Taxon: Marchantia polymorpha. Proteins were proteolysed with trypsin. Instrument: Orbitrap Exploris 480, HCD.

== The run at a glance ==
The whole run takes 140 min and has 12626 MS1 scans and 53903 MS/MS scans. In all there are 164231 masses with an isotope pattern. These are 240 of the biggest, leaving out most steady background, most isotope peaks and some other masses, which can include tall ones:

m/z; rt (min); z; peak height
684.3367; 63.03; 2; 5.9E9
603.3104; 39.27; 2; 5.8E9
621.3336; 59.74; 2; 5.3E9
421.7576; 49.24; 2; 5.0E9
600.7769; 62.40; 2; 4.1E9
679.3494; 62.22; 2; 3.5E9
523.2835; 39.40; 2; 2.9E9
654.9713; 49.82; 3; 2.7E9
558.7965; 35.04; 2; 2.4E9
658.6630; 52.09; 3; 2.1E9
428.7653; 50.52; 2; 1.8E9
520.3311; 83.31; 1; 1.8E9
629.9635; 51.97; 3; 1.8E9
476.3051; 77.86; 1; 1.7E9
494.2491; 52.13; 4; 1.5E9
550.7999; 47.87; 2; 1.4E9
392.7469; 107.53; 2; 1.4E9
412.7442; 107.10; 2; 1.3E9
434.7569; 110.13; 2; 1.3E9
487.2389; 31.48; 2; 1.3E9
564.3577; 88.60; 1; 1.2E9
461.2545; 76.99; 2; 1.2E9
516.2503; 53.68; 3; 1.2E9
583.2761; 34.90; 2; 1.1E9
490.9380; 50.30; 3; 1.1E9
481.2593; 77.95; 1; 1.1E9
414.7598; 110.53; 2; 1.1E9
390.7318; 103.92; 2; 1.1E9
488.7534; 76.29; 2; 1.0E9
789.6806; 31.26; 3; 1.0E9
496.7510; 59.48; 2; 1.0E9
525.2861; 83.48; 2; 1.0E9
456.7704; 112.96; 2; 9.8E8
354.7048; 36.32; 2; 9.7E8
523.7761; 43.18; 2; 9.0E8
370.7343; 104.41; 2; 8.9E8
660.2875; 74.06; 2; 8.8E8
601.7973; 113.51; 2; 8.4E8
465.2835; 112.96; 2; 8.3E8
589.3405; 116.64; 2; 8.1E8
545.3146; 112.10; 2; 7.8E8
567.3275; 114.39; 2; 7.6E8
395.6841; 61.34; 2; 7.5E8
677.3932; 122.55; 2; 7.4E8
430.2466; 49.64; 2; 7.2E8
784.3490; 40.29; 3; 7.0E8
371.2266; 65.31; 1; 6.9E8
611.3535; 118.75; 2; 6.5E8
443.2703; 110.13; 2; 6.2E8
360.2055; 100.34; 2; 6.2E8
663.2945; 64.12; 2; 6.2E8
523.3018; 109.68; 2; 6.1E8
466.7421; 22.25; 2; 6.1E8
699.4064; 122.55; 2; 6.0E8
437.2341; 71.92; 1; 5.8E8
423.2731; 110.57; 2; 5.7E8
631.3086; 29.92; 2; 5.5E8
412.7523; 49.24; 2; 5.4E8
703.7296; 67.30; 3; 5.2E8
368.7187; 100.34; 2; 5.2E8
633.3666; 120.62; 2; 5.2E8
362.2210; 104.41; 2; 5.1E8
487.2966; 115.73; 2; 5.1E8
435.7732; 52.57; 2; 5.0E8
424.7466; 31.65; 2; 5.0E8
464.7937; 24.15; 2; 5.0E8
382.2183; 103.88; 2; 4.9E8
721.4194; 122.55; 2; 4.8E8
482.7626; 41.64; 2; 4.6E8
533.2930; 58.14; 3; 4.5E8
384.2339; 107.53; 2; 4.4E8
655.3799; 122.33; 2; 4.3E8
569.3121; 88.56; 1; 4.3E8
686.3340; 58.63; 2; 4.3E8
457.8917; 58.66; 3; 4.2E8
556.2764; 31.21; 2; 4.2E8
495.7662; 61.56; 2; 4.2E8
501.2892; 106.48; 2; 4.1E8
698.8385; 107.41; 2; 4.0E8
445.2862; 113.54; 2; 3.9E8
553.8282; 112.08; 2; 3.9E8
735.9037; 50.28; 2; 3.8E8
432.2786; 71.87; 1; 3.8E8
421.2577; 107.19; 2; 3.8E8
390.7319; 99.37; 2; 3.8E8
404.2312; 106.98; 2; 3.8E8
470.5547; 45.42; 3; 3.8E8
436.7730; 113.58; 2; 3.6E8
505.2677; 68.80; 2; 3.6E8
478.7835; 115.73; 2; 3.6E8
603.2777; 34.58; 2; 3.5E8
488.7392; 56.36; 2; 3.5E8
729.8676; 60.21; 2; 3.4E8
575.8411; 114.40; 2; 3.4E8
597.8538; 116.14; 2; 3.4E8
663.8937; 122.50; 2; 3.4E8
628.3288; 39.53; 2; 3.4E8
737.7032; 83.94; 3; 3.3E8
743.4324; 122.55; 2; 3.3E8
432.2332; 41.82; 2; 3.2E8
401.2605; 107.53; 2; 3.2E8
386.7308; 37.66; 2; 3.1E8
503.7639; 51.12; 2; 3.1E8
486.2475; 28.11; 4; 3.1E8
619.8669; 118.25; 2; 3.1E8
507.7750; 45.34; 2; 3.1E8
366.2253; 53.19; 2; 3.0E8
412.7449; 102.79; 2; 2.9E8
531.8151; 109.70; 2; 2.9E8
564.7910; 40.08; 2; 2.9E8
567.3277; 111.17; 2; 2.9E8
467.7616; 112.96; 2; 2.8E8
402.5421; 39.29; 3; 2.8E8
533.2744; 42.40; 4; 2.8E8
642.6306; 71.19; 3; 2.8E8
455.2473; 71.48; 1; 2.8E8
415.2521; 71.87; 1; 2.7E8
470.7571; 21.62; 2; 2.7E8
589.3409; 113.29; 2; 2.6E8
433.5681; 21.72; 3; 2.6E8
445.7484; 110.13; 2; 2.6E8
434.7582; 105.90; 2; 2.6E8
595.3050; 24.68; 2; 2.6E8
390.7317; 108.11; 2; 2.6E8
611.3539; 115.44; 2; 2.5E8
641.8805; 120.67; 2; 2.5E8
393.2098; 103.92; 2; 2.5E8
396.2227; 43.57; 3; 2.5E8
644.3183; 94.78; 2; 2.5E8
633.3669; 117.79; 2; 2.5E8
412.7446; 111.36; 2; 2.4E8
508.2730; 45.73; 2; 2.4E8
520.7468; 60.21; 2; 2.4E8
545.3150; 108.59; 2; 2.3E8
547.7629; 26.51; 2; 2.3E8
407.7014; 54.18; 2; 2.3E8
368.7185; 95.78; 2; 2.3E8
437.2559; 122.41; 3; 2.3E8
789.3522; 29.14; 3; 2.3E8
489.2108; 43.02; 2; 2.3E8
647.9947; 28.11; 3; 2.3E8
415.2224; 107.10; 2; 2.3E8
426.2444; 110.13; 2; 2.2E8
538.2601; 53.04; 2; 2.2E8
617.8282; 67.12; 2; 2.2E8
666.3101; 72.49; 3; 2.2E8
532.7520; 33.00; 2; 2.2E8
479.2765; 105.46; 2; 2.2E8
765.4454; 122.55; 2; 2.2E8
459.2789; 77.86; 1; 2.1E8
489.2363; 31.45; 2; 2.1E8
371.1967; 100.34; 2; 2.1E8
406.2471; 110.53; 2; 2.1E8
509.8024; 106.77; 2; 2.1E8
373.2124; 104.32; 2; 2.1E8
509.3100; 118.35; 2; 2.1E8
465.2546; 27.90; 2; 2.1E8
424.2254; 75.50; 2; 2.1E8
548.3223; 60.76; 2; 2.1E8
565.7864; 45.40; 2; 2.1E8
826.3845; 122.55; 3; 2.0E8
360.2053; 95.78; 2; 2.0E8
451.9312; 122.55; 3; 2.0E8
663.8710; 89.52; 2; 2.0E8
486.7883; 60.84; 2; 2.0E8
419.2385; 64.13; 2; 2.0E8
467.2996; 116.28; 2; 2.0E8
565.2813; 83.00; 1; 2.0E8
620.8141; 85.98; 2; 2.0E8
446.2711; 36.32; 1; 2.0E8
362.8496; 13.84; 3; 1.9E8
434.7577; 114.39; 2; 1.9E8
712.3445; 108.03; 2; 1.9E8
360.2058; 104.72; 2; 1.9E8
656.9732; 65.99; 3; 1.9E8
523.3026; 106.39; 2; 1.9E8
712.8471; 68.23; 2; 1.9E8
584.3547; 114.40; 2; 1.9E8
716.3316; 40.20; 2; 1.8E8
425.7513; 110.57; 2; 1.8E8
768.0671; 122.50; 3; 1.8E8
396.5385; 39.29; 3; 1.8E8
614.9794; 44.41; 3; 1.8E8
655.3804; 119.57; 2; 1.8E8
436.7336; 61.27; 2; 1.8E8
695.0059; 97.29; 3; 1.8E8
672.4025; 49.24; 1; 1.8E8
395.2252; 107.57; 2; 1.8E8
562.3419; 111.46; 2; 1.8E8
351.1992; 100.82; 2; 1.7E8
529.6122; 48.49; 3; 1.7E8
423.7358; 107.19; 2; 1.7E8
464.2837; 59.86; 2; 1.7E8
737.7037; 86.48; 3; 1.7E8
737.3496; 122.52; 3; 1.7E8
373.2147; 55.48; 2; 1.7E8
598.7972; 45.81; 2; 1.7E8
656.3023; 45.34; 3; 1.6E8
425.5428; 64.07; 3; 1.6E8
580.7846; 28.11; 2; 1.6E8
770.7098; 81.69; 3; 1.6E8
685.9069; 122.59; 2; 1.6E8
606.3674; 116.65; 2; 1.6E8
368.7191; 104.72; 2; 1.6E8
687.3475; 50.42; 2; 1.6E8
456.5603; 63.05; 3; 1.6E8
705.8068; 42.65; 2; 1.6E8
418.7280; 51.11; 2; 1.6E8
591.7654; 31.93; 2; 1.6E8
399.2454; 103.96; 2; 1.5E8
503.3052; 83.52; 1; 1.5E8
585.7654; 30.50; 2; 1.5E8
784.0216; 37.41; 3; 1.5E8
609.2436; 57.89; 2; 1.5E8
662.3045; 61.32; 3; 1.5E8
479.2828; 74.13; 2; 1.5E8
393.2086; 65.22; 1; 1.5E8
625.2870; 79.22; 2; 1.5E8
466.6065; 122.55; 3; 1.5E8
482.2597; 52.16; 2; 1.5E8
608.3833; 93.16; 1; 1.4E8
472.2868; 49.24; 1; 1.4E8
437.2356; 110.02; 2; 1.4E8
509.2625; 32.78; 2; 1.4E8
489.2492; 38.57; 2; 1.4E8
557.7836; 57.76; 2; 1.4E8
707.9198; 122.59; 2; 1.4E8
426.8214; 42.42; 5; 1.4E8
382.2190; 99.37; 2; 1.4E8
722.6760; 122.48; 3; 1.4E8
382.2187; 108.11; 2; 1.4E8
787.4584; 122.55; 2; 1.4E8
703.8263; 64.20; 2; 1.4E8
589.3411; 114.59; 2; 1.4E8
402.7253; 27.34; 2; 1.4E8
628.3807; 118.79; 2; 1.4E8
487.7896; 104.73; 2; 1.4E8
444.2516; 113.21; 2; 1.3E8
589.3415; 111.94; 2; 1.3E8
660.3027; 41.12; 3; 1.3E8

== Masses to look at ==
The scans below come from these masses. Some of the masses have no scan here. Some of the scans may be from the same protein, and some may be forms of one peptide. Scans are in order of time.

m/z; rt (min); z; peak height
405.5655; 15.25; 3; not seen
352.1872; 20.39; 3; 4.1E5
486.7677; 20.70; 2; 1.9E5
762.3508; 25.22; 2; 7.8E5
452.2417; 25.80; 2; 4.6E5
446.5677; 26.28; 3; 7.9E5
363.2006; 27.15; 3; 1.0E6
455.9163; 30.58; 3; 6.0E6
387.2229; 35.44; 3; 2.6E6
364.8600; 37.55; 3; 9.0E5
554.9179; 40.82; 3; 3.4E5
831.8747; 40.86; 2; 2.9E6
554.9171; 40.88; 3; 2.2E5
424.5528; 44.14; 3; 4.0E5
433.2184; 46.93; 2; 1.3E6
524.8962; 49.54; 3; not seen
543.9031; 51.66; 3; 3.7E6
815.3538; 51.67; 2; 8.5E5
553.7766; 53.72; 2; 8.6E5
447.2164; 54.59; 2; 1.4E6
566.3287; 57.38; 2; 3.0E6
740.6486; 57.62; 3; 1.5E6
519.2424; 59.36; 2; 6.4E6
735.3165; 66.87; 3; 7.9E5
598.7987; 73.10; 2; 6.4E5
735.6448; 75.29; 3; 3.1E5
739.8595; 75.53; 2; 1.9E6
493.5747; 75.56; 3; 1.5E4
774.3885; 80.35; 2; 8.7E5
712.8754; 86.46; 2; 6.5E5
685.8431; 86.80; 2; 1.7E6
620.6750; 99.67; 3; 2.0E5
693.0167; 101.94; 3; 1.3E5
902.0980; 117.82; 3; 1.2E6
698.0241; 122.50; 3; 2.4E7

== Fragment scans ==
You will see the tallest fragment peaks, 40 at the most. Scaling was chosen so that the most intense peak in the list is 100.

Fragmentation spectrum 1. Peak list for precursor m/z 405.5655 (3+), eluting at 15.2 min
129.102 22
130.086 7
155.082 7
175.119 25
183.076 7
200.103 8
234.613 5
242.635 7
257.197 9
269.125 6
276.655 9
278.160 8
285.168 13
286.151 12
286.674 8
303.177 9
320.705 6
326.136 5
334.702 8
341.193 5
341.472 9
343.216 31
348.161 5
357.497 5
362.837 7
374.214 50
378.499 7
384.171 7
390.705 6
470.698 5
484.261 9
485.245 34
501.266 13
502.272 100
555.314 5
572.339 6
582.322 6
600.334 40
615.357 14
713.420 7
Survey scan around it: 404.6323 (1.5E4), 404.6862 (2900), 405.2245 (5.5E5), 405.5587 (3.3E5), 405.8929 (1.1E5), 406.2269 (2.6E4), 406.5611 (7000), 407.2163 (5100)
Proposed sequence: KKEDVIQAQR 99%
Source protein: Uncharacterized protein (AXG93_3352s1030, A0A176VC18)
Matched peaks:
  175.119 y1
  303.177 y2
  374.214 y3
  502.272 y4
  615.357 y5
  257.197 b2
  129.102 b2 2+
  501.266 b4
  600.334 b5
  713.420 b6
  285.168 y2-H2O
  286.151 y2-NH3
  484.261 y4-H2O
  485.245 y4-NH3
  582.322 b5-H2O
  572.339 a5
  200.103 int. QA

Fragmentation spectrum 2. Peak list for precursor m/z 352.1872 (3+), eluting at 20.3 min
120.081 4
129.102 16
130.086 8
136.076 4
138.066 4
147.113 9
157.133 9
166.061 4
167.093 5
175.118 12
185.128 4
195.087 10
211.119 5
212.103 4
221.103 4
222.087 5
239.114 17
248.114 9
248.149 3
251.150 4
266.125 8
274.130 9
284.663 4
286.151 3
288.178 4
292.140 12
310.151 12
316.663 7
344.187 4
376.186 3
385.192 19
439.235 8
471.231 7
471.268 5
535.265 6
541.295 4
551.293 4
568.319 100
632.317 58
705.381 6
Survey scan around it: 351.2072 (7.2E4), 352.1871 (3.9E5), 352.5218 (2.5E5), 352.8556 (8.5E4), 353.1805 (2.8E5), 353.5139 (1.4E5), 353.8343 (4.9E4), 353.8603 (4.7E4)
Proposed sequence: IATHPNVM[Oxidation]R 99%
Source protein: RNA cytidine acetyltransferase (MARPO_0031s0153, A0A2R6X7W2)
Matched peaks:
  175.118 y1
  535.265 y4
  632.317 y5
  316.663 y5 2+
  385.192 y6 2+
  471.231 y8 2+
  185.128 b2
  471.268 y4-CH4SO
  568.319 y5-CH4SO
  284.663 y5-CH4SO 2+
  705.381 y6-CH4SO
  439.235 y8-CH4SO 2+
  157.133 a2
  292.140 int. ATH-H2O
  310.151 int. ATH

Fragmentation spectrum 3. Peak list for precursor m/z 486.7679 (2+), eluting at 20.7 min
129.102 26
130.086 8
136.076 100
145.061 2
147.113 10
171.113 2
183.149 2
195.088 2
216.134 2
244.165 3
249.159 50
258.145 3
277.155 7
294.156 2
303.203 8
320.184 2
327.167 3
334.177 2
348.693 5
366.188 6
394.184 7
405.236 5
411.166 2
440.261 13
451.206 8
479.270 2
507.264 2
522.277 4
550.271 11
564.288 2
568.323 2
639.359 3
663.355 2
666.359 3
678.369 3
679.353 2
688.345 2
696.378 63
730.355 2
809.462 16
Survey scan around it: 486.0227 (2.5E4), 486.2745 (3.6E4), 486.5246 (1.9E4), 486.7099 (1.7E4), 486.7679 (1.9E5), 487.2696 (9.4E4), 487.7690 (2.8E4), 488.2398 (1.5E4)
Proposed sequence: YLGAQHGVK 99%
Source protein: Glucose-6-phosphate 1-dehydrogenase (Mp_7g18890, A0AAF6C188)
Matched peaks:
  147.113 y1
  303.203 y3
  440.261 y4
  568.323 y5
  639.359 y6
  320.184 y6 2+
  696.378 y7
  348.693 y7 2+
  809.462 y8
  405.236 y8 2+
  277.155 b2
  334.177 b3
  129.102 y1-H2O
  130.086 y1-NH3
  679.353 y7-NH3
  249.159 a2
  171.113 int. LG
  195.088 int. HG
  294.156 int. HGV
  394.184 int. GAQH
  136.076 immonium Y

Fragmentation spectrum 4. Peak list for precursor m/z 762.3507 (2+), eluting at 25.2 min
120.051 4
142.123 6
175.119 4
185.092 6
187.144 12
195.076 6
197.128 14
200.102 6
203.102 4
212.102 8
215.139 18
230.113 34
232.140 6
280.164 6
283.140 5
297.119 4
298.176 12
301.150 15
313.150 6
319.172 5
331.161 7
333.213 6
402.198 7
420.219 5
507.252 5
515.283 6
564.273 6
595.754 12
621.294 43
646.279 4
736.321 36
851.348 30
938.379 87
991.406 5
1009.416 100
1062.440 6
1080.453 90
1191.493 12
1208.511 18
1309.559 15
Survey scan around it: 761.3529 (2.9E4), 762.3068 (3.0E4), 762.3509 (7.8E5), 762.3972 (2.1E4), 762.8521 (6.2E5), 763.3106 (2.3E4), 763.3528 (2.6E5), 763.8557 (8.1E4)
Proposed sequence: LTTQAASDDGGSTSGR 99%
Source protein: RNA cytidine acetyltransferase (MARPO_0031s0153, A0A2R6X7W2)
Matched peaks:
  175.119 y1
  232.140 y2
  319.172 y3
  420.219 y4
  507.252 y5
  564.273 y6
  621.294 y7
  736.321 y8
  851.348 y9
  938.379 y10
  1009.416 y11
  1080.453 y12
  1208.511 y13
  1309.559 y14
  215.139 b2
  515.283 b5
  991.406 y11-H2O
  1062.440 y12-H2O
  1191.493 y13-NH3
  595.754 y13-H2O 2+
  646.279 y14-H2O 2+
  197.128 b2-H2O
  298.176 b3-H2O
  187.144 a2
  185.092 int. TT-H2O
  200.102 int. QA
  203.102 int. TT
  212.102 int. TQ-H2O
  230.113 int. TQ
  283.140 int. TQA-H2O
  301.150 int. TQA
  313.150 int. TTQ-H2O
  331.161 int. TTQ
  402.198 int. TTQA

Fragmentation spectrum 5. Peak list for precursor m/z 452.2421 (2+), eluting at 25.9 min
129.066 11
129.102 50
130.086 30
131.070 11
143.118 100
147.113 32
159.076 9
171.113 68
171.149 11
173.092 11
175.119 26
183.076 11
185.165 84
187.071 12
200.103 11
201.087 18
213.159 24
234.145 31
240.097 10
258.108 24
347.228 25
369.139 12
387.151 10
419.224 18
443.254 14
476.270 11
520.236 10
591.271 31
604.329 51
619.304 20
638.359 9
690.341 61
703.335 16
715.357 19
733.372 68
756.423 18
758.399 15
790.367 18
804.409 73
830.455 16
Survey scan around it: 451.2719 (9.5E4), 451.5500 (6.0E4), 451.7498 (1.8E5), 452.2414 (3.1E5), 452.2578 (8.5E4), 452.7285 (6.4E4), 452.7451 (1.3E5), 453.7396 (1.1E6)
Proposed sequence: VAEGAELSK 99%
Source protein: Magnesium transporter CorA-like family protein (MARPO_0130s0010, A0A2R6W870)
Matched peaks:
  147.113 y1
  234.145 y2
  347.228 y3
  476.270 y4
  604.329 y6
  733.372 y7
  804.409 y8
  171.113 b2
  129.102 y1-H2O
  130.086 y1-NH3
  715.357 y7-H2O
  143.118 a2
  129.066 int. GA
  159.076 int. EG-CO
  173.092 int. AE-CO
  183.076 int. AE-H2O
  187.071 int. EG
  201.087 int. AE
  240.097 int. AEG-H2O
  258.108 int. AEG
  387.151 int. EGAE

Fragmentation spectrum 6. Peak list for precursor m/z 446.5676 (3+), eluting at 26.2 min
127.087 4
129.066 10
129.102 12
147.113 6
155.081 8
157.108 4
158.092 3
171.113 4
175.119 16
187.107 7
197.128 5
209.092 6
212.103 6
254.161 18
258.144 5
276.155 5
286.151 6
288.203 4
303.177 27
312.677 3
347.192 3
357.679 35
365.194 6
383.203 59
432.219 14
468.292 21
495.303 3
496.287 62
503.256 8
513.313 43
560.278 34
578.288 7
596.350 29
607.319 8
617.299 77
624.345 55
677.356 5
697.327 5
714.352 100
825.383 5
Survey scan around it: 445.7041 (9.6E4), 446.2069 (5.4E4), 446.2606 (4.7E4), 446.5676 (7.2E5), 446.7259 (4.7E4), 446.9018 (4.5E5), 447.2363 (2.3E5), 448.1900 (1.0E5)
Proposed sequence: RPELQPGGAEQR 99%
Source protein: CRAL-TRIO domain-containing protein (AXG93_3491s1220, A0A176VPR4)
Matched peaks:
  175.119 y1
  303.177 y2
  432.219 y3
  503.256 y4
  560.278 y5
  617.299 y6
  714.352 y7
  357.679 y7 2+
  254.161 b2
  383.203 b3
  496.287 b4
  624.345 b5
  312.677 b5 2+
  157.108 y1-H2O
  158.092 y1-NH3
  286.151 y2-NH3
  697.327 y7-NH3
  825.383 y8-NH3
  365.194 b3-H2O
  607.319 b5-NH3
  468.292 a4
  596.350 a5
  127.087 int. PG-CO
  129.066 int. GA
  155.081 int. PG
  212.103 int. PGG

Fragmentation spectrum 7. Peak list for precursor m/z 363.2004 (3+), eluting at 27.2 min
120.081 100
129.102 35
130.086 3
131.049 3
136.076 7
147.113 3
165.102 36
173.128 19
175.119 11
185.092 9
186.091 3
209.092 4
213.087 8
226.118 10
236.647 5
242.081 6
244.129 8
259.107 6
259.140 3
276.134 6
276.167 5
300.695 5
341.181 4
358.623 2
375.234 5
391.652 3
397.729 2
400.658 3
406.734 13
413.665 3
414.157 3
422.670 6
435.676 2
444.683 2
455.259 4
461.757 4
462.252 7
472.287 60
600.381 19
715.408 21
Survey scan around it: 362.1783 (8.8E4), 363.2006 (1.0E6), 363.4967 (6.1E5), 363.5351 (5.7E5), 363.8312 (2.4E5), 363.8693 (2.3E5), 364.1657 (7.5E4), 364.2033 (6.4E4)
Proposed sequence: FQPDKPVTR 99%
Source protein: SLH domain-containing protein (AXG93_942s1050, A0A176WDL6)
Matched peaks:
  175.119 y1
  276.167 y2
  375.234 y3
  472.287 y4
  236.647 y4 2+
  600.381 y5
  300.695 y5 2+
  715.408 y6
  406.734 y7 2+
  276.134 b2
  259.140 y2-NH3
  455.259 y4-NH3
  397.729 y7-H2O 2+
  461.757 y8-H2O 2+
  462.252 y8-NH3 2+
  259.107 b2-NH3
  185.092 int. PD-CO
  213.087 int. PD
  226.118 int. QP
  244.129 int. DK
  341.181 int. PDK
  120.081 immonium F

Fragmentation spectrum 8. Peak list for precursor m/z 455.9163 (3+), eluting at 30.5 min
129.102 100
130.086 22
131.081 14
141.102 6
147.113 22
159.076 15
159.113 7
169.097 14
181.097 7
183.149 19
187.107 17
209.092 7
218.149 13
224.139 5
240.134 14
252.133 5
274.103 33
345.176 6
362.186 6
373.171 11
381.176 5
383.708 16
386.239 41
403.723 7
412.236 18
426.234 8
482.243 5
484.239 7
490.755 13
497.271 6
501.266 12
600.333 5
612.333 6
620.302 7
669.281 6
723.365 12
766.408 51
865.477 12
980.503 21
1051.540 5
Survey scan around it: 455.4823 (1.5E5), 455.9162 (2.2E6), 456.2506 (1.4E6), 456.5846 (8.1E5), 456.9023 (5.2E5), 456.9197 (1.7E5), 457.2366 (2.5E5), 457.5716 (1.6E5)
Proposed sequence: no reliable match

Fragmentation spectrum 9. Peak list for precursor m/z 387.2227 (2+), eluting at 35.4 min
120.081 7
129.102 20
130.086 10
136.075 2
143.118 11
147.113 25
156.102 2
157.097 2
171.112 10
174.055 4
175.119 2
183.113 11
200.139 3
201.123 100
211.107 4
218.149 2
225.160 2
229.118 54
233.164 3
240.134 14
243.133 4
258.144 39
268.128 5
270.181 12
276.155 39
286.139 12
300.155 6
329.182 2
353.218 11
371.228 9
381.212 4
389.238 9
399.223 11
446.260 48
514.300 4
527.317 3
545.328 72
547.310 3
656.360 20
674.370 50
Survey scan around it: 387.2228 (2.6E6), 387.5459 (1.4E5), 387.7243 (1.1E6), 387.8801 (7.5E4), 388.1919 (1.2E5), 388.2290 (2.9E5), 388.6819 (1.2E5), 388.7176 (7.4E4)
Proposed sequence: VEVGIEK 98%
Source protein: SLH domain-containing protein (AXG93_942s1050, A0A176WDL6)
Matched peaks:
  147.113 y1
  276.155 y2
  389.238 y3
  446.260 y4
  545.328 y5
  674.370 y6
  229.118 b2
  129.102 y1-H2O
  130.086 y1-NH3
  258.144 y2-H2O
  371.228 y3-H2O
  527.317 y5-H2O
  656.360 y6-H2O
  211.107 b2-H2O
  201.123 a2
  143.118 int. GI-CO
  157.097 int. VG
  171.112 int. GI
  243.133 int. IE
  268.128 int. EVG-H2O
  270.181 int. VGI
  286.139 int. EVG
  300.155 int. GIE
  399.223 int. EVGI

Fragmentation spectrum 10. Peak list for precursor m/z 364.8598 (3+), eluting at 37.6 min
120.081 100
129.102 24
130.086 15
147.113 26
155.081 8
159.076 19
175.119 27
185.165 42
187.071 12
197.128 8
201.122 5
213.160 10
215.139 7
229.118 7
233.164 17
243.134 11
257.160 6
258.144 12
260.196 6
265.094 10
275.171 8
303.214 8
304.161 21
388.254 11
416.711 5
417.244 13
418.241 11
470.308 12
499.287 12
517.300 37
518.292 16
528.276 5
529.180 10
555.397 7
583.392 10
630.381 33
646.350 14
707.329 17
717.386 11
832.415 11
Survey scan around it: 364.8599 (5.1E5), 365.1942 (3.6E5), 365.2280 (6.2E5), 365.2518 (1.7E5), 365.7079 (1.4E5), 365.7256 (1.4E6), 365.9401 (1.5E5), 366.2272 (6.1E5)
Proposed sequence: FIDAEVDRK 99%
Source protein: SLH domain-containing protein (AXG93_942s1050, A0A176WDL6)
Matched peaks:
  147.113 y1
  303.214 y2
  418.241 y3
  646.350 y5
  717.386 y6
  832.415 y7
  416.711 y7 2+
  129.102 y1-H2O
  130.086 y1-NH3
  233.164 a2
  120.081 immonium F

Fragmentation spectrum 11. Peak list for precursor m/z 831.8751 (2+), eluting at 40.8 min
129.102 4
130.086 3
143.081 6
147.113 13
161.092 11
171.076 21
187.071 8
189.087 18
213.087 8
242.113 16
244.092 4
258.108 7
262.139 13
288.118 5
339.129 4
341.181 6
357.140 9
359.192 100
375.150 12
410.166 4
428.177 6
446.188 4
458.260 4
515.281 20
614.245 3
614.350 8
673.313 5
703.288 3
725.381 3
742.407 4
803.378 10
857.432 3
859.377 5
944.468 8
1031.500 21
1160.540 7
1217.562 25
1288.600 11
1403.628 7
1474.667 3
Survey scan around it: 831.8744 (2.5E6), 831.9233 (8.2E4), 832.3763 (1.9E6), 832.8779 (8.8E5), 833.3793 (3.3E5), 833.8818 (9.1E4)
Proposed sequence: STADAGESSDQVGVPDK 99%
Source protein: SLH domain-containing protein (AXG93_942s1050, A0A176WDL6)
Matched peaks:
  147.113 y1
  262.139 y2
  359.192 y3
  458.260 y4
  515.281 y5
  614.350 y6
  742.407 y7
  857.432 y8
  944.468 y9
  1031.500 y10
  1160.540 y11
  1217.562 y12
  1288.600 y13
  1403.628 y14
  1474.667 y15
  189.087 b2
  375.150 b4
  446.188 b5
  129.102 y1-H2O
  130.086 y1-NH3
  341.181 y3-H2O
  725.381 y7-NH3
  171.076 b2-H2O
  242.113 b3-H2O
  357.140 b4-H2O
  428.177 b5-H2O
  614.245 b7-H2O
  161.092 a2
  187.071 int. AD
  213.087 int. PD
  244.092 int. DQ
  258.108 int. ADA
  288.118 int. TAD

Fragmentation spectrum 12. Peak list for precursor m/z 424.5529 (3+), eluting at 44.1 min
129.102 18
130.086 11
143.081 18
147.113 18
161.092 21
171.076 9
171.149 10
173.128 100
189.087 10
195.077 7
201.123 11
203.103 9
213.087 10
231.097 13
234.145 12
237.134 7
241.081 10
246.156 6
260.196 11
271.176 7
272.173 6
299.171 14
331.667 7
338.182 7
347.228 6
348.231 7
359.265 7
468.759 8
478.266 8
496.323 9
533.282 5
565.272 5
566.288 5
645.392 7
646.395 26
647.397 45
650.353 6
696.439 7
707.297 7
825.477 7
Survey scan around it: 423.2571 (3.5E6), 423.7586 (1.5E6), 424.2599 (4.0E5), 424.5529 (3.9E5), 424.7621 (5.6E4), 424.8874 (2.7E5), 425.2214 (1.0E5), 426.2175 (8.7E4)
Proposed sequence: STEEESLHVLK 99%
Source protein: Methyltransferase small domain-containing protein (AXG93_2415s1430, A0A176VW92)
Matched peaks:
  147.113 y1
  260.196 y2
  359.265 y3
  496.323 y4
  696.439 y6
  825.477 y7
  189.087 b2
  129.102 y1-H2O
  130.086 y1-NH3
  468.759 y8-H2O 2+
  533.282 y9-H2O 2+
  171.076 b2-H2O
  161.092 a2
  338.182 int. SLH

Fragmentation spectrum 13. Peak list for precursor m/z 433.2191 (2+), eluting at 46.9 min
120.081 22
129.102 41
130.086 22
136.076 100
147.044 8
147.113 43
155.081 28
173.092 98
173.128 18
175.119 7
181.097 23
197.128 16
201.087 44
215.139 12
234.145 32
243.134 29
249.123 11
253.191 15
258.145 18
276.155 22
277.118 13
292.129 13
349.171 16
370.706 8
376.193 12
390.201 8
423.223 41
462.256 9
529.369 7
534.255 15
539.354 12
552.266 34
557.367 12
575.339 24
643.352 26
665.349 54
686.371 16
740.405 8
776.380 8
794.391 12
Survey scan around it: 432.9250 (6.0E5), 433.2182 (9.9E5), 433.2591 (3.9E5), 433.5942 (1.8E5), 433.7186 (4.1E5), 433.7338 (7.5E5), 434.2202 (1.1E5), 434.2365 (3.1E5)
Proposed sequence: AEIEFEK 99%
Source protein: Adenosylhomocysteinase (AXG93_4360s1170, A0A176W2L4)
Matched peaks:
  147.113 y1
  276.155 y2
  423.223 y3
  552.266 y4
  665.349 y5
  794.391 y6
  201.087 b2
  129.102 y1-H2O
  130.086 y1-NH3
  258.145 y2-H2O
  534.255 y4-H2O
  776.380 y6-H2O
  173.092 a2
  215.139 int. EI-CO
  243.134 int. EI
  249.123 int. EF-CO
  277.118 int. EF
  390.201 int. IEF
  120.081 immonium F

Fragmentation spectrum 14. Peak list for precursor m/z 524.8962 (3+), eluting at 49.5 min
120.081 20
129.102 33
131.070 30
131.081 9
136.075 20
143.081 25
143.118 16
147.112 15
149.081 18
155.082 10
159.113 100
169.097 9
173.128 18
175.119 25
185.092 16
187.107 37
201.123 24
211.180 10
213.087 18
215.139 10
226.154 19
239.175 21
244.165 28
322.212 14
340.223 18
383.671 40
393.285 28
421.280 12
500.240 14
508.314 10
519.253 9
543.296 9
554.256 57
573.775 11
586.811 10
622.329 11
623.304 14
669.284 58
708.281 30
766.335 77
Proposed sequence: DKYDGEVPDSYER 90%
Source protein: Glucose-6-phosphate 1-dehydrogenase (Mp_7g18890, A0AAF6C188)
Matched peaks:
  175.119 y1
  554.256 y4
  669.284 y5
  766.335 y6
  383.671 y6 2+
  708.281 b6
  136.075 immonium Y

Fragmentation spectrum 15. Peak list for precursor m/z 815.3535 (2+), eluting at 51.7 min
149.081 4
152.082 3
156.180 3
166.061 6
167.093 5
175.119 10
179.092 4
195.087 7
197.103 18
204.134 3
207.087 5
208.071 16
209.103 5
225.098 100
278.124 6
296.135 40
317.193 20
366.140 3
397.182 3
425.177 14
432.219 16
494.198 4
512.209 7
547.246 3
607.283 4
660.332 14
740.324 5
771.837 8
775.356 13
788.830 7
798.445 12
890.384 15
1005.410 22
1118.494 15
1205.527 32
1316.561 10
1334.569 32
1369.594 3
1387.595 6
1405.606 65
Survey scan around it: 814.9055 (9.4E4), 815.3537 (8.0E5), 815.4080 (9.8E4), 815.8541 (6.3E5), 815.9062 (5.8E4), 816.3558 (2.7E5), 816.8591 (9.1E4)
Proposed sequence: SHAESLDDDLDDAAR 99%
Source protein: RNA cytidine acetyltransferase (MARPO_0031s0153, A0A2R6X7W2)
Matched peaks:
  175.119 y1
  317.193 y3
  432.219 y4
  547.246 y5
  660.332 y6
  775.356 y7
  890.384 y8
  1005.410 y9
  1118.494 y10
  1205.527 y11
  1334.569 y12
  1405.606 y13
  771.837 y14 2+
  225.098 b2
  296.135 b3
  425.177 b4
  512.209 b5
  740.324 b7
  1316.561 y12-H2O
  1387.595 y13-H2O
  207.087 b2-H2O
  278.124 b3-H2O
  494.198 b5-H2O
  607.283 b6-H2O
  197.103 a2
  397.182 a4
  209.103 int. HA

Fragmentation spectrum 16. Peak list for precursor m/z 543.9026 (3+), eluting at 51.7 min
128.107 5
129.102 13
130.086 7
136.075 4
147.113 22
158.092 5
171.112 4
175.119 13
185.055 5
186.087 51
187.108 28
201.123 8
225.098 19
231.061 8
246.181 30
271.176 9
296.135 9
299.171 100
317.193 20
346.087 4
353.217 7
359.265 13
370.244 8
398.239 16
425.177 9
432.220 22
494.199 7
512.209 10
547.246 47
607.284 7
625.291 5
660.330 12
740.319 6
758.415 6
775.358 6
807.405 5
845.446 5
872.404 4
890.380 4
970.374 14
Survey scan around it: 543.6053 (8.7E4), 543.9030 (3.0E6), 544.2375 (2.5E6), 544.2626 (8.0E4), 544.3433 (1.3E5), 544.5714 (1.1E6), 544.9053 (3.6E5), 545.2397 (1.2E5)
The same neutral mass as scan 15, in a different charge state and at about the same time. The peaks in common include that scan's b7, y1, y3, y4, y5, y6, y7 and y8.
Proposed sequence: SHAESLDDDLDDAAR 99%
Source protein: RNA cytidine acetyltransferase (MARPO_0031s0153, A0A2R6X7W2)
Matched peaks:
  175.119 y1
  317.193 y3
  432.220 y4
  547.246 y5
  660.330 y6
  775.358 y7
  890.380 y8
  225.098 b2
  296.135 b3
  425.177 b4
  512.209 b5
  625.291 b6
  740.319 b7
  970.374 b9
  158.092 y1-NH3
  494.199 b5-H2O
  607.284 b6-H2O
  346.087 int. DDD

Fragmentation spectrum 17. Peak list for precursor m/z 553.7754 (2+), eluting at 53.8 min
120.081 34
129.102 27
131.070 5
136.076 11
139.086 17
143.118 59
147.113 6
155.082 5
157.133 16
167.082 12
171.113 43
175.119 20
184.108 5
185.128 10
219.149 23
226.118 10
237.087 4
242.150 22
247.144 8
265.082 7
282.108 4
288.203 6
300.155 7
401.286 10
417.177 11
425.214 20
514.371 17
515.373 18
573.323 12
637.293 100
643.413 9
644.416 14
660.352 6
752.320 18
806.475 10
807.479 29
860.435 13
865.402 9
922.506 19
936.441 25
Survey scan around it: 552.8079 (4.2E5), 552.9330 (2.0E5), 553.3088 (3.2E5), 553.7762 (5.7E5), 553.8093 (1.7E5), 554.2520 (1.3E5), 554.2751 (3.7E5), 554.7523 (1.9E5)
Proposed sequence: AVALDPDYSR 99%
Source protein: Vacuolar protein sorting-associated protein 41 homolog (Mp_6g00750, A0AAF6BM62)
Matched peaks:
  175.119 y1
  425.214 y3
  637.293 y5
  752.320 y6
  865.402 y7
  936.441 y8
  171.113 b2
  242.150 b3
  143.118 a2
  157.133 int. AL-CO
  185.128 int. AL
  300.155 int. ALD
  136.076 immonium Y

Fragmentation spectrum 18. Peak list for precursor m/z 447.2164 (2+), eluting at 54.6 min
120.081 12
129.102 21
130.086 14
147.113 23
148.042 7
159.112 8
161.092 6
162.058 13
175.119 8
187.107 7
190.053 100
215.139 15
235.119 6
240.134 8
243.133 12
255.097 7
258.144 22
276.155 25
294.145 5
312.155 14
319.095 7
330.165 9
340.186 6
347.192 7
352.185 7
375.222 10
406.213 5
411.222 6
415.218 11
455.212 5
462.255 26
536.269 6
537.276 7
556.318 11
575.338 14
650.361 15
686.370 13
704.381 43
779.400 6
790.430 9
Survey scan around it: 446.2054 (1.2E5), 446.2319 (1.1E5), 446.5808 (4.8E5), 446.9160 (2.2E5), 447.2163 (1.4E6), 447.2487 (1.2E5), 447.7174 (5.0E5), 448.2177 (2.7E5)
Proposed sequence: [Acetyl]-M[Oxidation]ELSVEK 99%
Source protein: Adenosylhomocysteinase (AXG93_4360s1170, A0A176W2L4)
Matched peaks:
  147.113 y1
  276.155 y2
  375.222 y3
  462.255 y4
  575.338 y5
  704.381 y6
  190.053 b1
  319.095 b2
  129.102 y1-H2O
  130.086 y1-NH3
  258.144 y2-H2O
  686.370 y6-H2O
  255.097 b2-CH4SO
  455.212 b4-CH4SO
  162.058 a1
  415.218 precursor-CH4SO 2+
  159.112 int. SV-CO
  187.107 int. SV
  215.139 int. EL-CO
  243.133 int. EL
  312.155 int. ELS-H2O
  330.165 int. ELS

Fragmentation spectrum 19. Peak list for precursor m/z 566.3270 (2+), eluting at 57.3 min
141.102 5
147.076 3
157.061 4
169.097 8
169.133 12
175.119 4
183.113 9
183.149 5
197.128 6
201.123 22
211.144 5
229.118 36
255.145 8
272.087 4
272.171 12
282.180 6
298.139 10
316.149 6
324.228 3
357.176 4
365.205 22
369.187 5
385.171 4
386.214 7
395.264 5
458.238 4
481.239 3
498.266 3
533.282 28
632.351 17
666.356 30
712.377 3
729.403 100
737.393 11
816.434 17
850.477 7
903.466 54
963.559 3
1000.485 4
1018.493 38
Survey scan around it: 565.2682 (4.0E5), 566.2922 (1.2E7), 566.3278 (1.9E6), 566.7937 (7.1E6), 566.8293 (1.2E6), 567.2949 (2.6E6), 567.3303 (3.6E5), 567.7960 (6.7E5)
Proposed sequence: APLLAPAPPER 90%; APLLAPAPEPR 5%
The peaks leave doubt about the order of one residue pair.
Source protein: Nodulin-like domain-containing protein (Mp_6g03460, A0AAF6BN52)
Matched peaks, taking the likeliest candidate:
  175.119 y1
  498.266 y4
  666.356 y6
  737.393 y7
  850.477 y8
  963.559 y9
  169.097 b2
  282.180 b3
  395.264 b4
  481.239 y4-NH3
  141.102 a2
Probably co-isolated: IDSSPVFNPR, charge 2, m/z 566.29; its peaks: b2 229.118, y2 272.171, b3 316.149, y3 386.214, y4 533.282, y5 632.351, y6 729.403, y7 816.434, y8 903.466, y9 1018.493

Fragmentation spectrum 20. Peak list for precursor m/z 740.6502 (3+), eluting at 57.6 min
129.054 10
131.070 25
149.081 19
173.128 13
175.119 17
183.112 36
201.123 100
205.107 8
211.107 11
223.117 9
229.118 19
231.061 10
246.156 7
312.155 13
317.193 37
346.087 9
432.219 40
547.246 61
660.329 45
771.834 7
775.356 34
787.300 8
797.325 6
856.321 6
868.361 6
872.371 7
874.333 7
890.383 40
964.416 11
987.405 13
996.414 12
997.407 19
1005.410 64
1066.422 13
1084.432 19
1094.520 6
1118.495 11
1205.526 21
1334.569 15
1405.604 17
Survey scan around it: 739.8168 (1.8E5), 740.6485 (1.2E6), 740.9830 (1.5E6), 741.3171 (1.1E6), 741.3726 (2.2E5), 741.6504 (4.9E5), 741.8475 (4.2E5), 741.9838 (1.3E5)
Compared with scan 15, this peptide measures about 590.24 Da heavier. Recurring here: scan 15's y7, y8, y9, y10, y11, y12, y13 and y14 2+.
Proposed sequence: EVTM[Oxidation]NSHAESLDDDLDDAAR 99%
Source protein: RNA cytidine acetyltransferase (MARPO_0031s0153, A0A2R6X7W2)
Matched peaks:
  175.119 y1
  246.156 y2
  317.193 y3
  432.219 y4
  547.246 y5
  660.329 y6
  775.356 y7
  890.383 y8
  1005.410 y9
  1118.495 y10
  1205.526 y11
  1334.569 y12
  1405.604 y13
  771.834 y14 2+
  872.371 y16 2+
  996.414 y18 2+
  229.118 b2
  987.405 y9-H2O
  964.416 y18-CH4SO 2+
  211.107 b2-H2O
  312.155 b3-H2O
  797.325 b7-H2O
  868.361 b8-H2O
  997.407 b9-H2O
  1084.432 b10-H2O
  201.123 a2
  231.061 int. DD
  346.087 int. DDD

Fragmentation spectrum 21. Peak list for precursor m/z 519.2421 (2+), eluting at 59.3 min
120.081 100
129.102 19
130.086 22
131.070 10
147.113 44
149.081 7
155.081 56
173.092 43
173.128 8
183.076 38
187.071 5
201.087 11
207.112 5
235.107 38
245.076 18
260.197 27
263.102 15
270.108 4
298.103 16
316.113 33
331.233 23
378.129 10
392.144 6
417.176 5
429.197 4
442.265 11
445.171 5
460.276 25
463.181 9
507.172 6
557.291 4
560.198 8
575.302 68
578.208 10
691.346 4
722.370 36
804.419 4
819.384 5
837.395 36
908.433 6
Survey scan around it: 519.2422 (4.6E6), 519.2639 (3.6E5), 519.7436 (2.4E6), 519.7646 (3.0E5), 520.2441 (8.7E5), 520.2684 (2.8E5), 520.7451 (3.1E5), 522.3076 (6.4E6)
Proposed sequence: EADFDEALK 99%
Source protein: RNA cytidine acetyltransferase (MARPO_0031s0153, A0A2R6X7W2)
Matched peaks:
  147.113 y1
  260.197 y2
  331.233 y3
  460.276 y4
  575.302 y5
  722.370 y6
  837.395 y7
  908.433 y8
  201.087 b2
  316.113 b3
  463.181 b4
  578.208 b5
  129.102 y1-H2O
  130.086 y1-NH3
  442.265 y4-H2O
  557.291 y5-H2O
  819.384 y7-H2O
  183.076 b2-H2O
  298.103 b3-H2O
  445.171 b4-H2O
  560.198 b5-H2O
  173.092 a2
  187.071 int. AD
  235.107 int. DF-CO
  245.076 int. DE
  263.102 int. DF
  378.129 int. DFD
  392.144 int. FDE
  429.197 int. DEAL
  507.172 int. DFDE
  120.081 immonium F

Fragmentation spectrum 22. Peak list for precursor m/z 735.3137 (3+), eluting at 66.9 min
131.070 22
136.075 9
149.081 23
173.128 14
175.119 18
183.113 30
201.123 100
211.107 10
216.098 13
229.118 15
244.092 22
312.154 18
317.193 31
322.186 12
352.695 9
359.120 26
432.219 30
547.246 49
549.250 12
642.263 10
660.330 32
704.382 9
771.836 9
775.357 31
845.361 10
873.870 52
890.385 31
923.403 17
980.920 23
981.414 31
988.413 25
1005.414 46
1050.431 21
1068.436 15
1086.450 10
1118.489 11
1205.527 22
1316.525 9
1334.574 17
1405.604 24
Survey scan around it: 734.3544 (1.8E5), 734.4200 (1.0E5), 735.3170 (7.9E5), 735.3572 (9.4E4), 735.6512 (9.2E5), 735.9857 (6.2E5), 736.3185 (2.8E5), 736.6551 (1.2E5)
Compared with scan 20, this peptide measures about 16.01 Da lighter. The peaks in common include scan 20's y7, y8, y9, y10, y11, y12, y13 and y14 2+. Moved by the same mass, divided by the ion's charge: that scan's y18 2+ to 988.413.
Proposed sequence: EVTMNSHAESLDDDLDDAAR 99%
Source protein: RNA cytidine acetyltransferase (MARPO_0031s0153, A0A2R6X7W2)
Matched peaks:
  175.119 y1
  317.193 y3
  432.219 y4
  547.246 y5
  660.330 y6
  775.357 y7
  890.385 y8
  1005.414 y9
  1118.489 y10
  1205.527 y11
  1334.574 y12
  1405.604 y13
  771.836 y14 2+
  988.413 y18 2+
  229.118 b2
  1086.450 b10
  211.107 b2-H2O
  312.154 b3-H2O
  981.414 b9-H2O
  1068.436 b10-H2O
  201.123 a2

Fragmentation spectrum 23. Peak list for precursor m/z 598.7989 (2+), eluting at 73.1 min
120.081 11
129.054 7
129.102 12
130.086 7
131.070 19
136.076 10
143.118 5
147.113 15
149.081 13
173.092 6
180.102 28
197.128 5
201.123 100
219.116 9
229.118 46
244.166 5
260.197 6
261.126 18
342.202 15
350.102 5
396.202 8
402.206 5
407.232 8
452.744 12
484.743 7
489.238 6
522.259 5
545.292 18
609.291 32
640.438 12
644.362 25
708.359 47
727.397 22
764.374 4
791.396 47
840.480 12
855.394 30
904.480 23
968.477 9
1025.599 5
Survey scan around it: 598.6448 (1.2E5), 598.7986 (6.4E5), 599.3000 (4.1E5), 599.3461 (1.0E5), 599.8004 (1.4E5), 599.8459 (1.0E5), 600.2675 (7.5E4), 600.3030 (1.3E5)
Proposed sequence: DIIM[Oxidation]VSDM[Oxidation]IK 99%
Source protein: Adenosylhomocysteinase (AXG93_4360s1170, A0A176W2L4)
Matched peaks:
  147.113 y1
  260.197 y2
  407.232 y3
  522.259 y4
  609.291 y5
  708.359 y6
  855.394 y7
  968.477 y8
  484.743 y8 2+
  229.118 b2
  342.202 b3
  489.238 b4
  129.102 y1-H2O
  130.086 y1-NH3
  545.292 y5-CH4SO
  644.362 y6-CH4SO
  791.396 y7-CH4SO
  904.480 y8-CH4SO
  452.744 y8-CH4SO 2+
  201.123 a2
  261.126 int. IM[Oxidation]
  350.102 int. SDM[Oxidation]

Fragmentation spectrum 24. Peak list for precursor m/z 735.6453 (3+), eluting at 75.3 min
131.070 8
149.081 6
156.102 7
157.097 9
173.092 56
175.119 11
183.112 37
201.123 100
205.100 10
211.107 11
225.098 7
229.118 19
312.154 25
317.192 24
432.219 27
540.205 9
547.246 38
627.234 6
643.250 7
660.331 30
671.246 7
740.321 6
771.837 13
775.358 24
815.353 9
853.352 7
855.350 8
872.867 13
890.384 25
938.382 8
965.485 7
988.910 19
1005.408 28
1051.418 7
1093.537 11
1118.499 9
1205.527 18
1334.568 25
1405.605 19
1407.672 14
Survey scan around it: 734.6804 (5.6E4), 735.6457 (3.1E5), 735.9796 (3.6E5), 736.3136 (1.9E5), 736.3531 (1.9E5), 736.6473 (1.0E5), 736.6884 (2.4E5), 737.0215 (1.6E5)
Against scan 22, the neutral mass is about 0.99 Da heavier. Recurring here: scan 22's y7, y8, y9, y10, y11, y12, y13 and y14 2+. Shifted by that mass, divided by the ion's charge: scan 22's y18 2+ to 988.910.
Proposed sequence: EVTMN[Deamidated]SHAESLDDDLDDAAR 99%
Source protein: RNA cytidine acetyltransferase (MARPO_0031s0153, A0A2R6X7W2)
Matched peaks:
  175.119 y1
  317.192 y3
  432.219 y4
  547.246 y5
  660.331 y6
  775.358 y7
  890.384 y8
  1005.408 y9
  1118.499 y10
  1205.527 y11
  1334.568 y12
  1405.605 y13
  771.837 y14 2+
  815.353 y15 2+
  872.867 y16 2+
  938.382 y17 2+
  988.910 y18 2+
  229.118 b2
  211.107 b2-H2O
  312.154 b3-H2O
  853.352 b8-H2O
  201.123 a2
  225.098 int. SH

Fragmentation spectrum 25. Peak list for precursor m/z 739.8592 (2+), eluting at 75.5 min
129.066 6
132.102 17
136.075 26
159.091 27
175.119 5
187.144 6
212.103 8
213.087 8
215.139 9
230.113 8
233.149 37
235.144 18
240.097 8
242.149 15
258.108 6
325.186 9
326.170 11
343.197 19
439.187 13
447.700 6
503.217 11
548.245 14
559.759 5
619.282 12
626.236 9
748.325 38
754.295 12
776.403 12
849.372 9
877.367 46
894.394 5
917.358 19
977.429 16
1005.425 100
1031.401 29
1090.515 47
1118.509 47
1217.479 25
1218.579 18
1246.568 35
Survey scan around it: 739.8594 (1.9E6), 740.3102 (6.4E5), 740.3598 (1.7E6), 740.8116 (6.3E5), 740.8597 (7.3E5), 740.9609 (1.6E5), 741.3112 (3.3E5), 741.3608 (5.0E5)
Proposed sequence: FREDAEEQLQTL 99%
Source protein: SLH domain-containing protein (AXG93_942s1050, A0A176WDL6)
Matched peaks:
  132.102 y1
  233.149 y2
  548.245 b4
  619.282 b5
  748.325 b6
  877.367 b7
  439.187 b7 2+
  1005.425 b8
  503.217 b8 2+
  1118.509 b9
  559.759 b9 2+
  1246.568 b10
  215.139 y2-H2O
  343.197 y3-H2O
  849.372 a7
  977.429 a8
  1090.515 a9
  1218.579 a10
  212.103 int. QT-H2O
  230.113 int. QT
  240.097 int. EQ-H2O
  242.149 int. QL
  258.108 int. EQ

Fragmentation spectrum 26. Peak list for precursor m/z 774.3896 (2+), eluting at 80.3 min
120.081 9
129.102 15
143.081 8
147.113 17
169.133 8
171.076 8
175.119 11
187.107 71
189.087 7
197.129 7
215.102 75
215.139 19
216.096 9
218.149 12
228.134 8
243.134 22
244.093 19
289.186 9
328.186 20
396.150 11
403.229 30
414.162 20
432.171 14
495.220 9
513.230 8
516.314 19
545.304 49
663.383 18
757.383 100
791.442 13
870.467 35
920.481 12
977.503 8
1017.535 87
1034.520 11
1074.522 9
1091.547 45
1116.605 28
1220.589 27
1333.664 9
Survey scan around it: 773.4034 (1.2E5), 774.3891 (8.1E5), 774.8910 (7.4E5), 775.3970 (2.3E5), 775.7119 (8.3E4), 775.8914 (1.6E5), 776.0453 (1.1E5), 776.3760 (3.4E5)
Proposed sequence: STDGAVFLPDSPVSR 99%
Source protein: SLH domain-containing protein (AXG93_942s1050, A0A176WDL6)
Matched peaks:
  175.119 y1
  545.304 y5
  757.383 y7
  870.467 y8
  1017.535 y9
  1116.605 y10
  189.087 b2
  432.171 b5
  171.076 b2-H2O
  414.162 b5-H2O
  513.230 b6-H2O
  169.133 int. PV-CO
  187.107 int. VS
  197.129 int. PV
  228.134 int. GAV
  244.093 int. DGA
  120.081 immonium F

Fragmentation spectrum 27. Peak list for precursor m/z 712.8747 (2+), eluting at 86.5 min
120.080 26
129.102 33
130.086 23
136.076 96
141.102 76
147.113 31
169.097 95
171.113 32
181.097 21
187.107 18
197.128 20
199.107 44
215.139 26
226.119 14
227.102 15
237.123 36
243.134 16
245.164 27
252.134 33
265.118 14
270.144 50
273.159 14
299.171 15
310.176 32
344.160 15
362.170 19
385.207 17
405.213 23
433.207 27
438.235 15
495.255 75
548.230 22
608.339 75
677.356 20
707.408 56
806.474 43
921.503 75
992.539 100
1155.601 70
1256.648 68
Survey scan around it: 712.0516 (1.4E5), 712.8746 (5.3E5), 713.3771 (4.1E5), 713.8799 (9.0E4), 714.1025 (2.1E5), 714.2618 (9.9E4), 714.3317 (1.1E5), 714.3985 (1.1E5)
Proposed sequence: APTYADVVLGQYK 99%
Source protein: Glucose-6-phosphate 1-dehydrogenase (Mp_7g18890, A0AAF6C188)
Matched peaks:
  147.113 y1
  310.176 y2
  438.235 y3
  495.255 y4
  608.339 y5
  707.408 y6
  806.474 y7
  921.503 y8
  992.539 y9
  1155.601 y10
  1256.648 y11
  677.356 y12 2+
  169.097 b2
  270.144 b3
  433.207 b4
  129.102 y1-H2O
  130.086 y1-NH3
  252.134 b3-H2O
  141.102 a2
  405.213 a4
  171.113 int. LG
  181.097 int. PT-H2O
  199.107 int. PT
  237.123 int. TY-CO
  265.118 int. TY
  299.171 int. LGQ
  344.160 int. PTY-H2O
  362.170 int. PTY
  385.207 int. ADVV
  548.230 int. PTYAD
  136.076 immonium Y

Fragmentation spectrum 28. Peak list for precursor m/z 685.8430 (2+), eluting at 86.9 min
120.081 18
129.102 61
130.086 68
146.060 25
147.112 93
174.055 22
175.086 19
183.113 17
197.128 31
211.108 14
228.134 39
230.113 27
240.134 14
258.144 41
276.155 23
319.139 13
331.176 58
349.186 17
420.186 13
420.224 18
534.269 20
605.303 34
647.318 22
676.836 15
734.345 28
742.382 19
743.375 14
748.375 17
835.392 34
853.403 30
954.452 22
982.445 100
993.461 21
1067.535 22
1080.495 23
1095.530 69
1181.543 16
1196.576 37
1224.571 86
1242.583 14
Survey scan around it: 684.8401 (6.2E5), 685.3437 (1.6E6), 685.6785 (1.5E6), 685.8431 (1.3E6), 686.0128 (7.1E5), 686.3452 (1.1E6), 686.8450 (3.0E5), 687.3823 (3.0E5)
Proposed sequence: [Gln->pyro-Glu]-QLEEVRDELEK 90%
Source protein: SLH domain-containing protein (AXG93_942s1050, A0A176WDL6)
Matched peaks:
  147.112 y1
  276.155 y2
  853.403 b7
  982.445 b8
  1095.530 b9
  1224.571 b10
  129.102 y1-H2O
  130.086 y1-NH3
  258.144 y2-H2O
  835.392 b7-H2O
  197.128 a2
  954.452 a8
  1067.535 a9
  1196.576 a10
  676.836 precursor-H2O 2+

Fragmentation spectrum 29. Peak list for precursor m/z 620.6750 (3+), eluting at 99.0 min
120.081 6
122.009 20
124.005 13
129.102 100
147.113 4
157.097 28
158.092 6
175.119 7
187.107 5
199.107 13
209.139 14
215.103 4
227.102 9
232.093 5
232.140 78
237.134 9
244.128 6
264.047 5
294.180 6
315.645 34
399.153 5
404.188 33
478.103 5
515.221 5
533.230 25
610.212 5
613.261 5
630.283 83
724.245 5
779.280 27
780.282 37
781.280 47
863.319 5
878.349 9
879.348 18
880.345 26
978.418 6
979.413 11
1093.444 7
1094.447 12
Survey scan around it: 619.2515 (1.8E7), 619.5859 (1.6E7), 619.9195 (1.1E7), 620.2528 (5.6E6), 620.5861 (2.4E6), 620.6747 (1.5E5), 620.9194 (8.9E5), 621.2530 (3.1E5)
Proposed sequence: no peptide assigned
A peptide near this m/z would explain some peaks: GVSGSC[Methylthio]NIDVVC[Methylthio]PEGDGR, charge 3, m/z 619.25; its peaks: b2 157.097, y1 175.119, y2 232.140, b3 244.128, y4 404.188, y5 533.230, y6 630.283, y7 779.280, y8 878.349

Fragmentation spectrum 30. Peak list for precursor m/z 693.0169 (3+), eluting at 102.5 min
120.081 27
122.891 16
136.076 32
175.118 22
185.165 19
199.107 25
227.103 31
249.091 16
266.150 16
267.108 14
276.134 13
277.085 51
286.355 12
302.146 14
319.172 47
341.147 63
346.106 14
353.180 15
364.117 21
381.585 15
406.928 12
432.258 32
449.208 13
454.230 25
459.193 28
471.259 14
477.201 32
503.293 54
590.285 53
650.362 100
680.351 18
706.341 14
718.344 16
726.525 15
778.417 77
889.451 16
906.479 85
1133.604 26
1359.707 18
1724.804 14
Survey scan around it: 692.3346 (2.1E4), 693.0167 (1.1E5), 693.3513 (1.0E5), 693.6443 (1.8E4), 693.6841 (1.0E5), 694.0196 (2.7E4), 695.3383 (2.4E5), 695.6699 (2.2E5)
Proposed sequence: M[Oxidation]ESLLQPENLQQFAISGR 99%
Source protein: RNA cytidine acetyltransferase (MARPO_0031s0153, A0A2R6X7W2)
Matched peaks:
  175.118 y1
  319.172 y3
  432.258 y4
  503.293 y5
  650.362 y6
  778.417 y7
  906.479 y8
  1133.604 y10
  1359.707 y12
  680.351 y12 2+
  277.085 b2
  364.117 b3
  477.201 b4
  590.285 b5
  718.344 b6
  302.146 y3-NH3
  889.451 y8-NH3
  346.106 b3-H2O
  459.193 b4-H2O
  249.091 a2
  449.208 a4
  199.107 int. PE-CO
  227.103 int. PE
  276.134 int. QF
  341.147 int. PEN
  454.230 int. PENL
  120.081 immonium F

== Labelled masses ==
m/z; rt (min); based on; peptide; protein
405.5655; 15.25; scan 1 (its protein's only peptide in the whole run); KKEDVIQAQR; Uncharacterized protein (A0A176VC18) (rests on one peptide)
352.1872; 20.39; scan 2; IATHPNVM[Oxidation]R; RNA cytidine acetyltransferase (A0A2R6X7W2)
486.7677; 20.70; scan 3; YLGAQHGVK; Glucose-6-phosphate 1-dehydrogenase (A0AAF6C188)
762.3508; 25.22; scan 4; LTTQAASDDGGSTSGR; RNA cytidine acetyltransferase (A0A2R6X7W2)
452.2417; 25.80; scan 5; VAEGAELSK; Magnesium transporter CorA-like family protein (A0A2R6W870)
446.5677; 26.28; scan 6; RPELQPGGAEQR; CRAL-TRIO domain-containing protein (A0A176VPR4)
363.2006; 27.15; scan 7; FQPDKPVTR; SLH domain-containing protein (A0A176WDL6)
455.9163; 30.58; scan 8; unlabelled; -
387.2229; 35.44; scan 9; VEVGIEK; SLH domain-containing protein (A0A176WDL6)
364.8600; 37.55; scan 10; FIDAEVDRK; SLH domain-containing protein (A0A176WDL6)
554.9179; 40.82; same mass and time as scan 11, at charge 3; STADAGESSDQVGVPDK; SLH domain-containing protein (A0A176WDL6)
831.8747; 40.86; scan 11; STADAGESSDQVGVPDK; SLH domain-containing protein (A0A176WDL6)
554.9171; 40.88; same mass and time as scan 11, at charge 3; STADAGESSDQVGVPDK; SLH domain-containing protein (A0A176WDL6)
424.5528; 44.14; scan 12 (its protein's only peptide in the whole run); STEEESLHVLK; Methyltransferase small domain-containing protein (A0A176VW92) (rests on one peptide)
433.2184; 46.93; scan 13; AEIEFEK; Adenosylhomocysteinase (A0A176W2L4)
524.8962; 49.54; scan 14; DKYDGEVPDSYER; Glucose-6-phosphate 1-dehydrogenase (A0AAF6C188)
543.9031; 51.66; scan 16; SHAESLDDDLDDAAR; RNA cytidine acetyltransferase (A0A2R6X7W2)
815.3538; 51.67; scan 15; SHAESLDDDLDDAAR; RNA cytidine acetyltransferase (A0A2R6X7W2)
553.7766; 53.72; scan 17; AVALDPDYSR; Vacuolar protein sorting-associated protein 41 homolog (A0AAF6BM62)
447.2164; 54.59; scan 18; [Acetyl]-M[Oxidation]ELSVEK; Adenosylhomocysteinase (A0A176W2L4)
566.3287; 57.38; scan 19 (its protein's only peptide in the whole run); APLLAPAPPER; Nodulin-like domain-containing protein (A0AAF6BN52) (rests on one peptide)
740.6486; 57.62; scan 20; EVTM[Oxidation]NSHAESLDDDLDDAAR; RNA cytidine acetyltransferase (A0A2R6X7W2)
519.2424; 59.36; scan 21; EADFDEALK; RNA cytidine acetyltransferase (A0A2R6X7W2)
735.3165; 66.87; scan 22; EVTMNSHAESLDDDLDDAAR; RNA cytidine acetyltransferase (A0A2R6X7W2)
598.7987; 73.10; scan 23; DIIM[Oxidation]VSDM[Oxidation]IK; Adenosylhomocysteinase (A0A176W2L4)
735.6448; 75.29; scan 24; EVTMN[Deamidated]SHAESLDDDLDDAAR; RNA cytidine acetyltransferase (A0A2R6X7W2)
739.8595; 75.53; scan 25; FREDAEEQLQTL; SLH domain-containing protein (A0A176WDL6)
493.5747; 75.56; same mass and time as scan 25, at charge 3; FREDAEEQLQTL; SLH domain-containing protein (A0A176WDL6)
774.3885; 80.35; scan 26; STDGAVFLPDSPVSR; SLH domain-containing protein (A0A176WDL6)
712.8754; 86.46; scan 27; APTYADVVLGQYK; Glucose-6-phosphate 1-dehydrogenase (A0AAF6C188)
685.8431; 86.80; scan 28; [Gln->pyro-Glu]-QLEEVRDELEK; SLH domain-containing protein (A0A176WDL6)
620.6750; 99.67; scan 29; unlabelled; -
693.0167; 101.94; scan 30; M[Oxidation]ESLLQPENLQQFAISGR; RNA cytidine acetyltransferase (A0A2R6X7W2)
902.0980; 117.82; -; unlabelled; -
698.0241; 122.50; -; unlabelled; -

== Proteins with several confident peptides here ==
- Scans 2, 4, 15, 16, 20, 21, 22, 24 and 30: 6 peptides of RNA cytidine acetyltransferase (MARPO_0031s0153, A0A2R6X7W2). These scans cover residues 437-452, 624-632, 931-950 and 960-986 of its 1039 residues.
- Scans 3, 14 and 27: 3 peptides of Glucose-6-phosphate 1-dehydrogenase (Mp_7g18890, A0AAF6C188). These scans cover residues 441-453, 577-589 and 644-652 of its 656 residues.
- Scans 7, 9, 10, 11, 25, 26 and 28: 7 peptides of SLH domain-containing protein (AXG93_942s1050, A0A176WDL6). These scans cover residues 45-61, 233-241, 577-591, 656-664, 732-742, 771-782 and 787-793 of its 997 residues.
- Scans 13, 18 and 23: 3 peptides of Adenosylhomocysteinase (AXG93_4360s1170, A0A176W2L4). These scans cover residues 116-122, 268-274 and 444-453 of its 600 residues.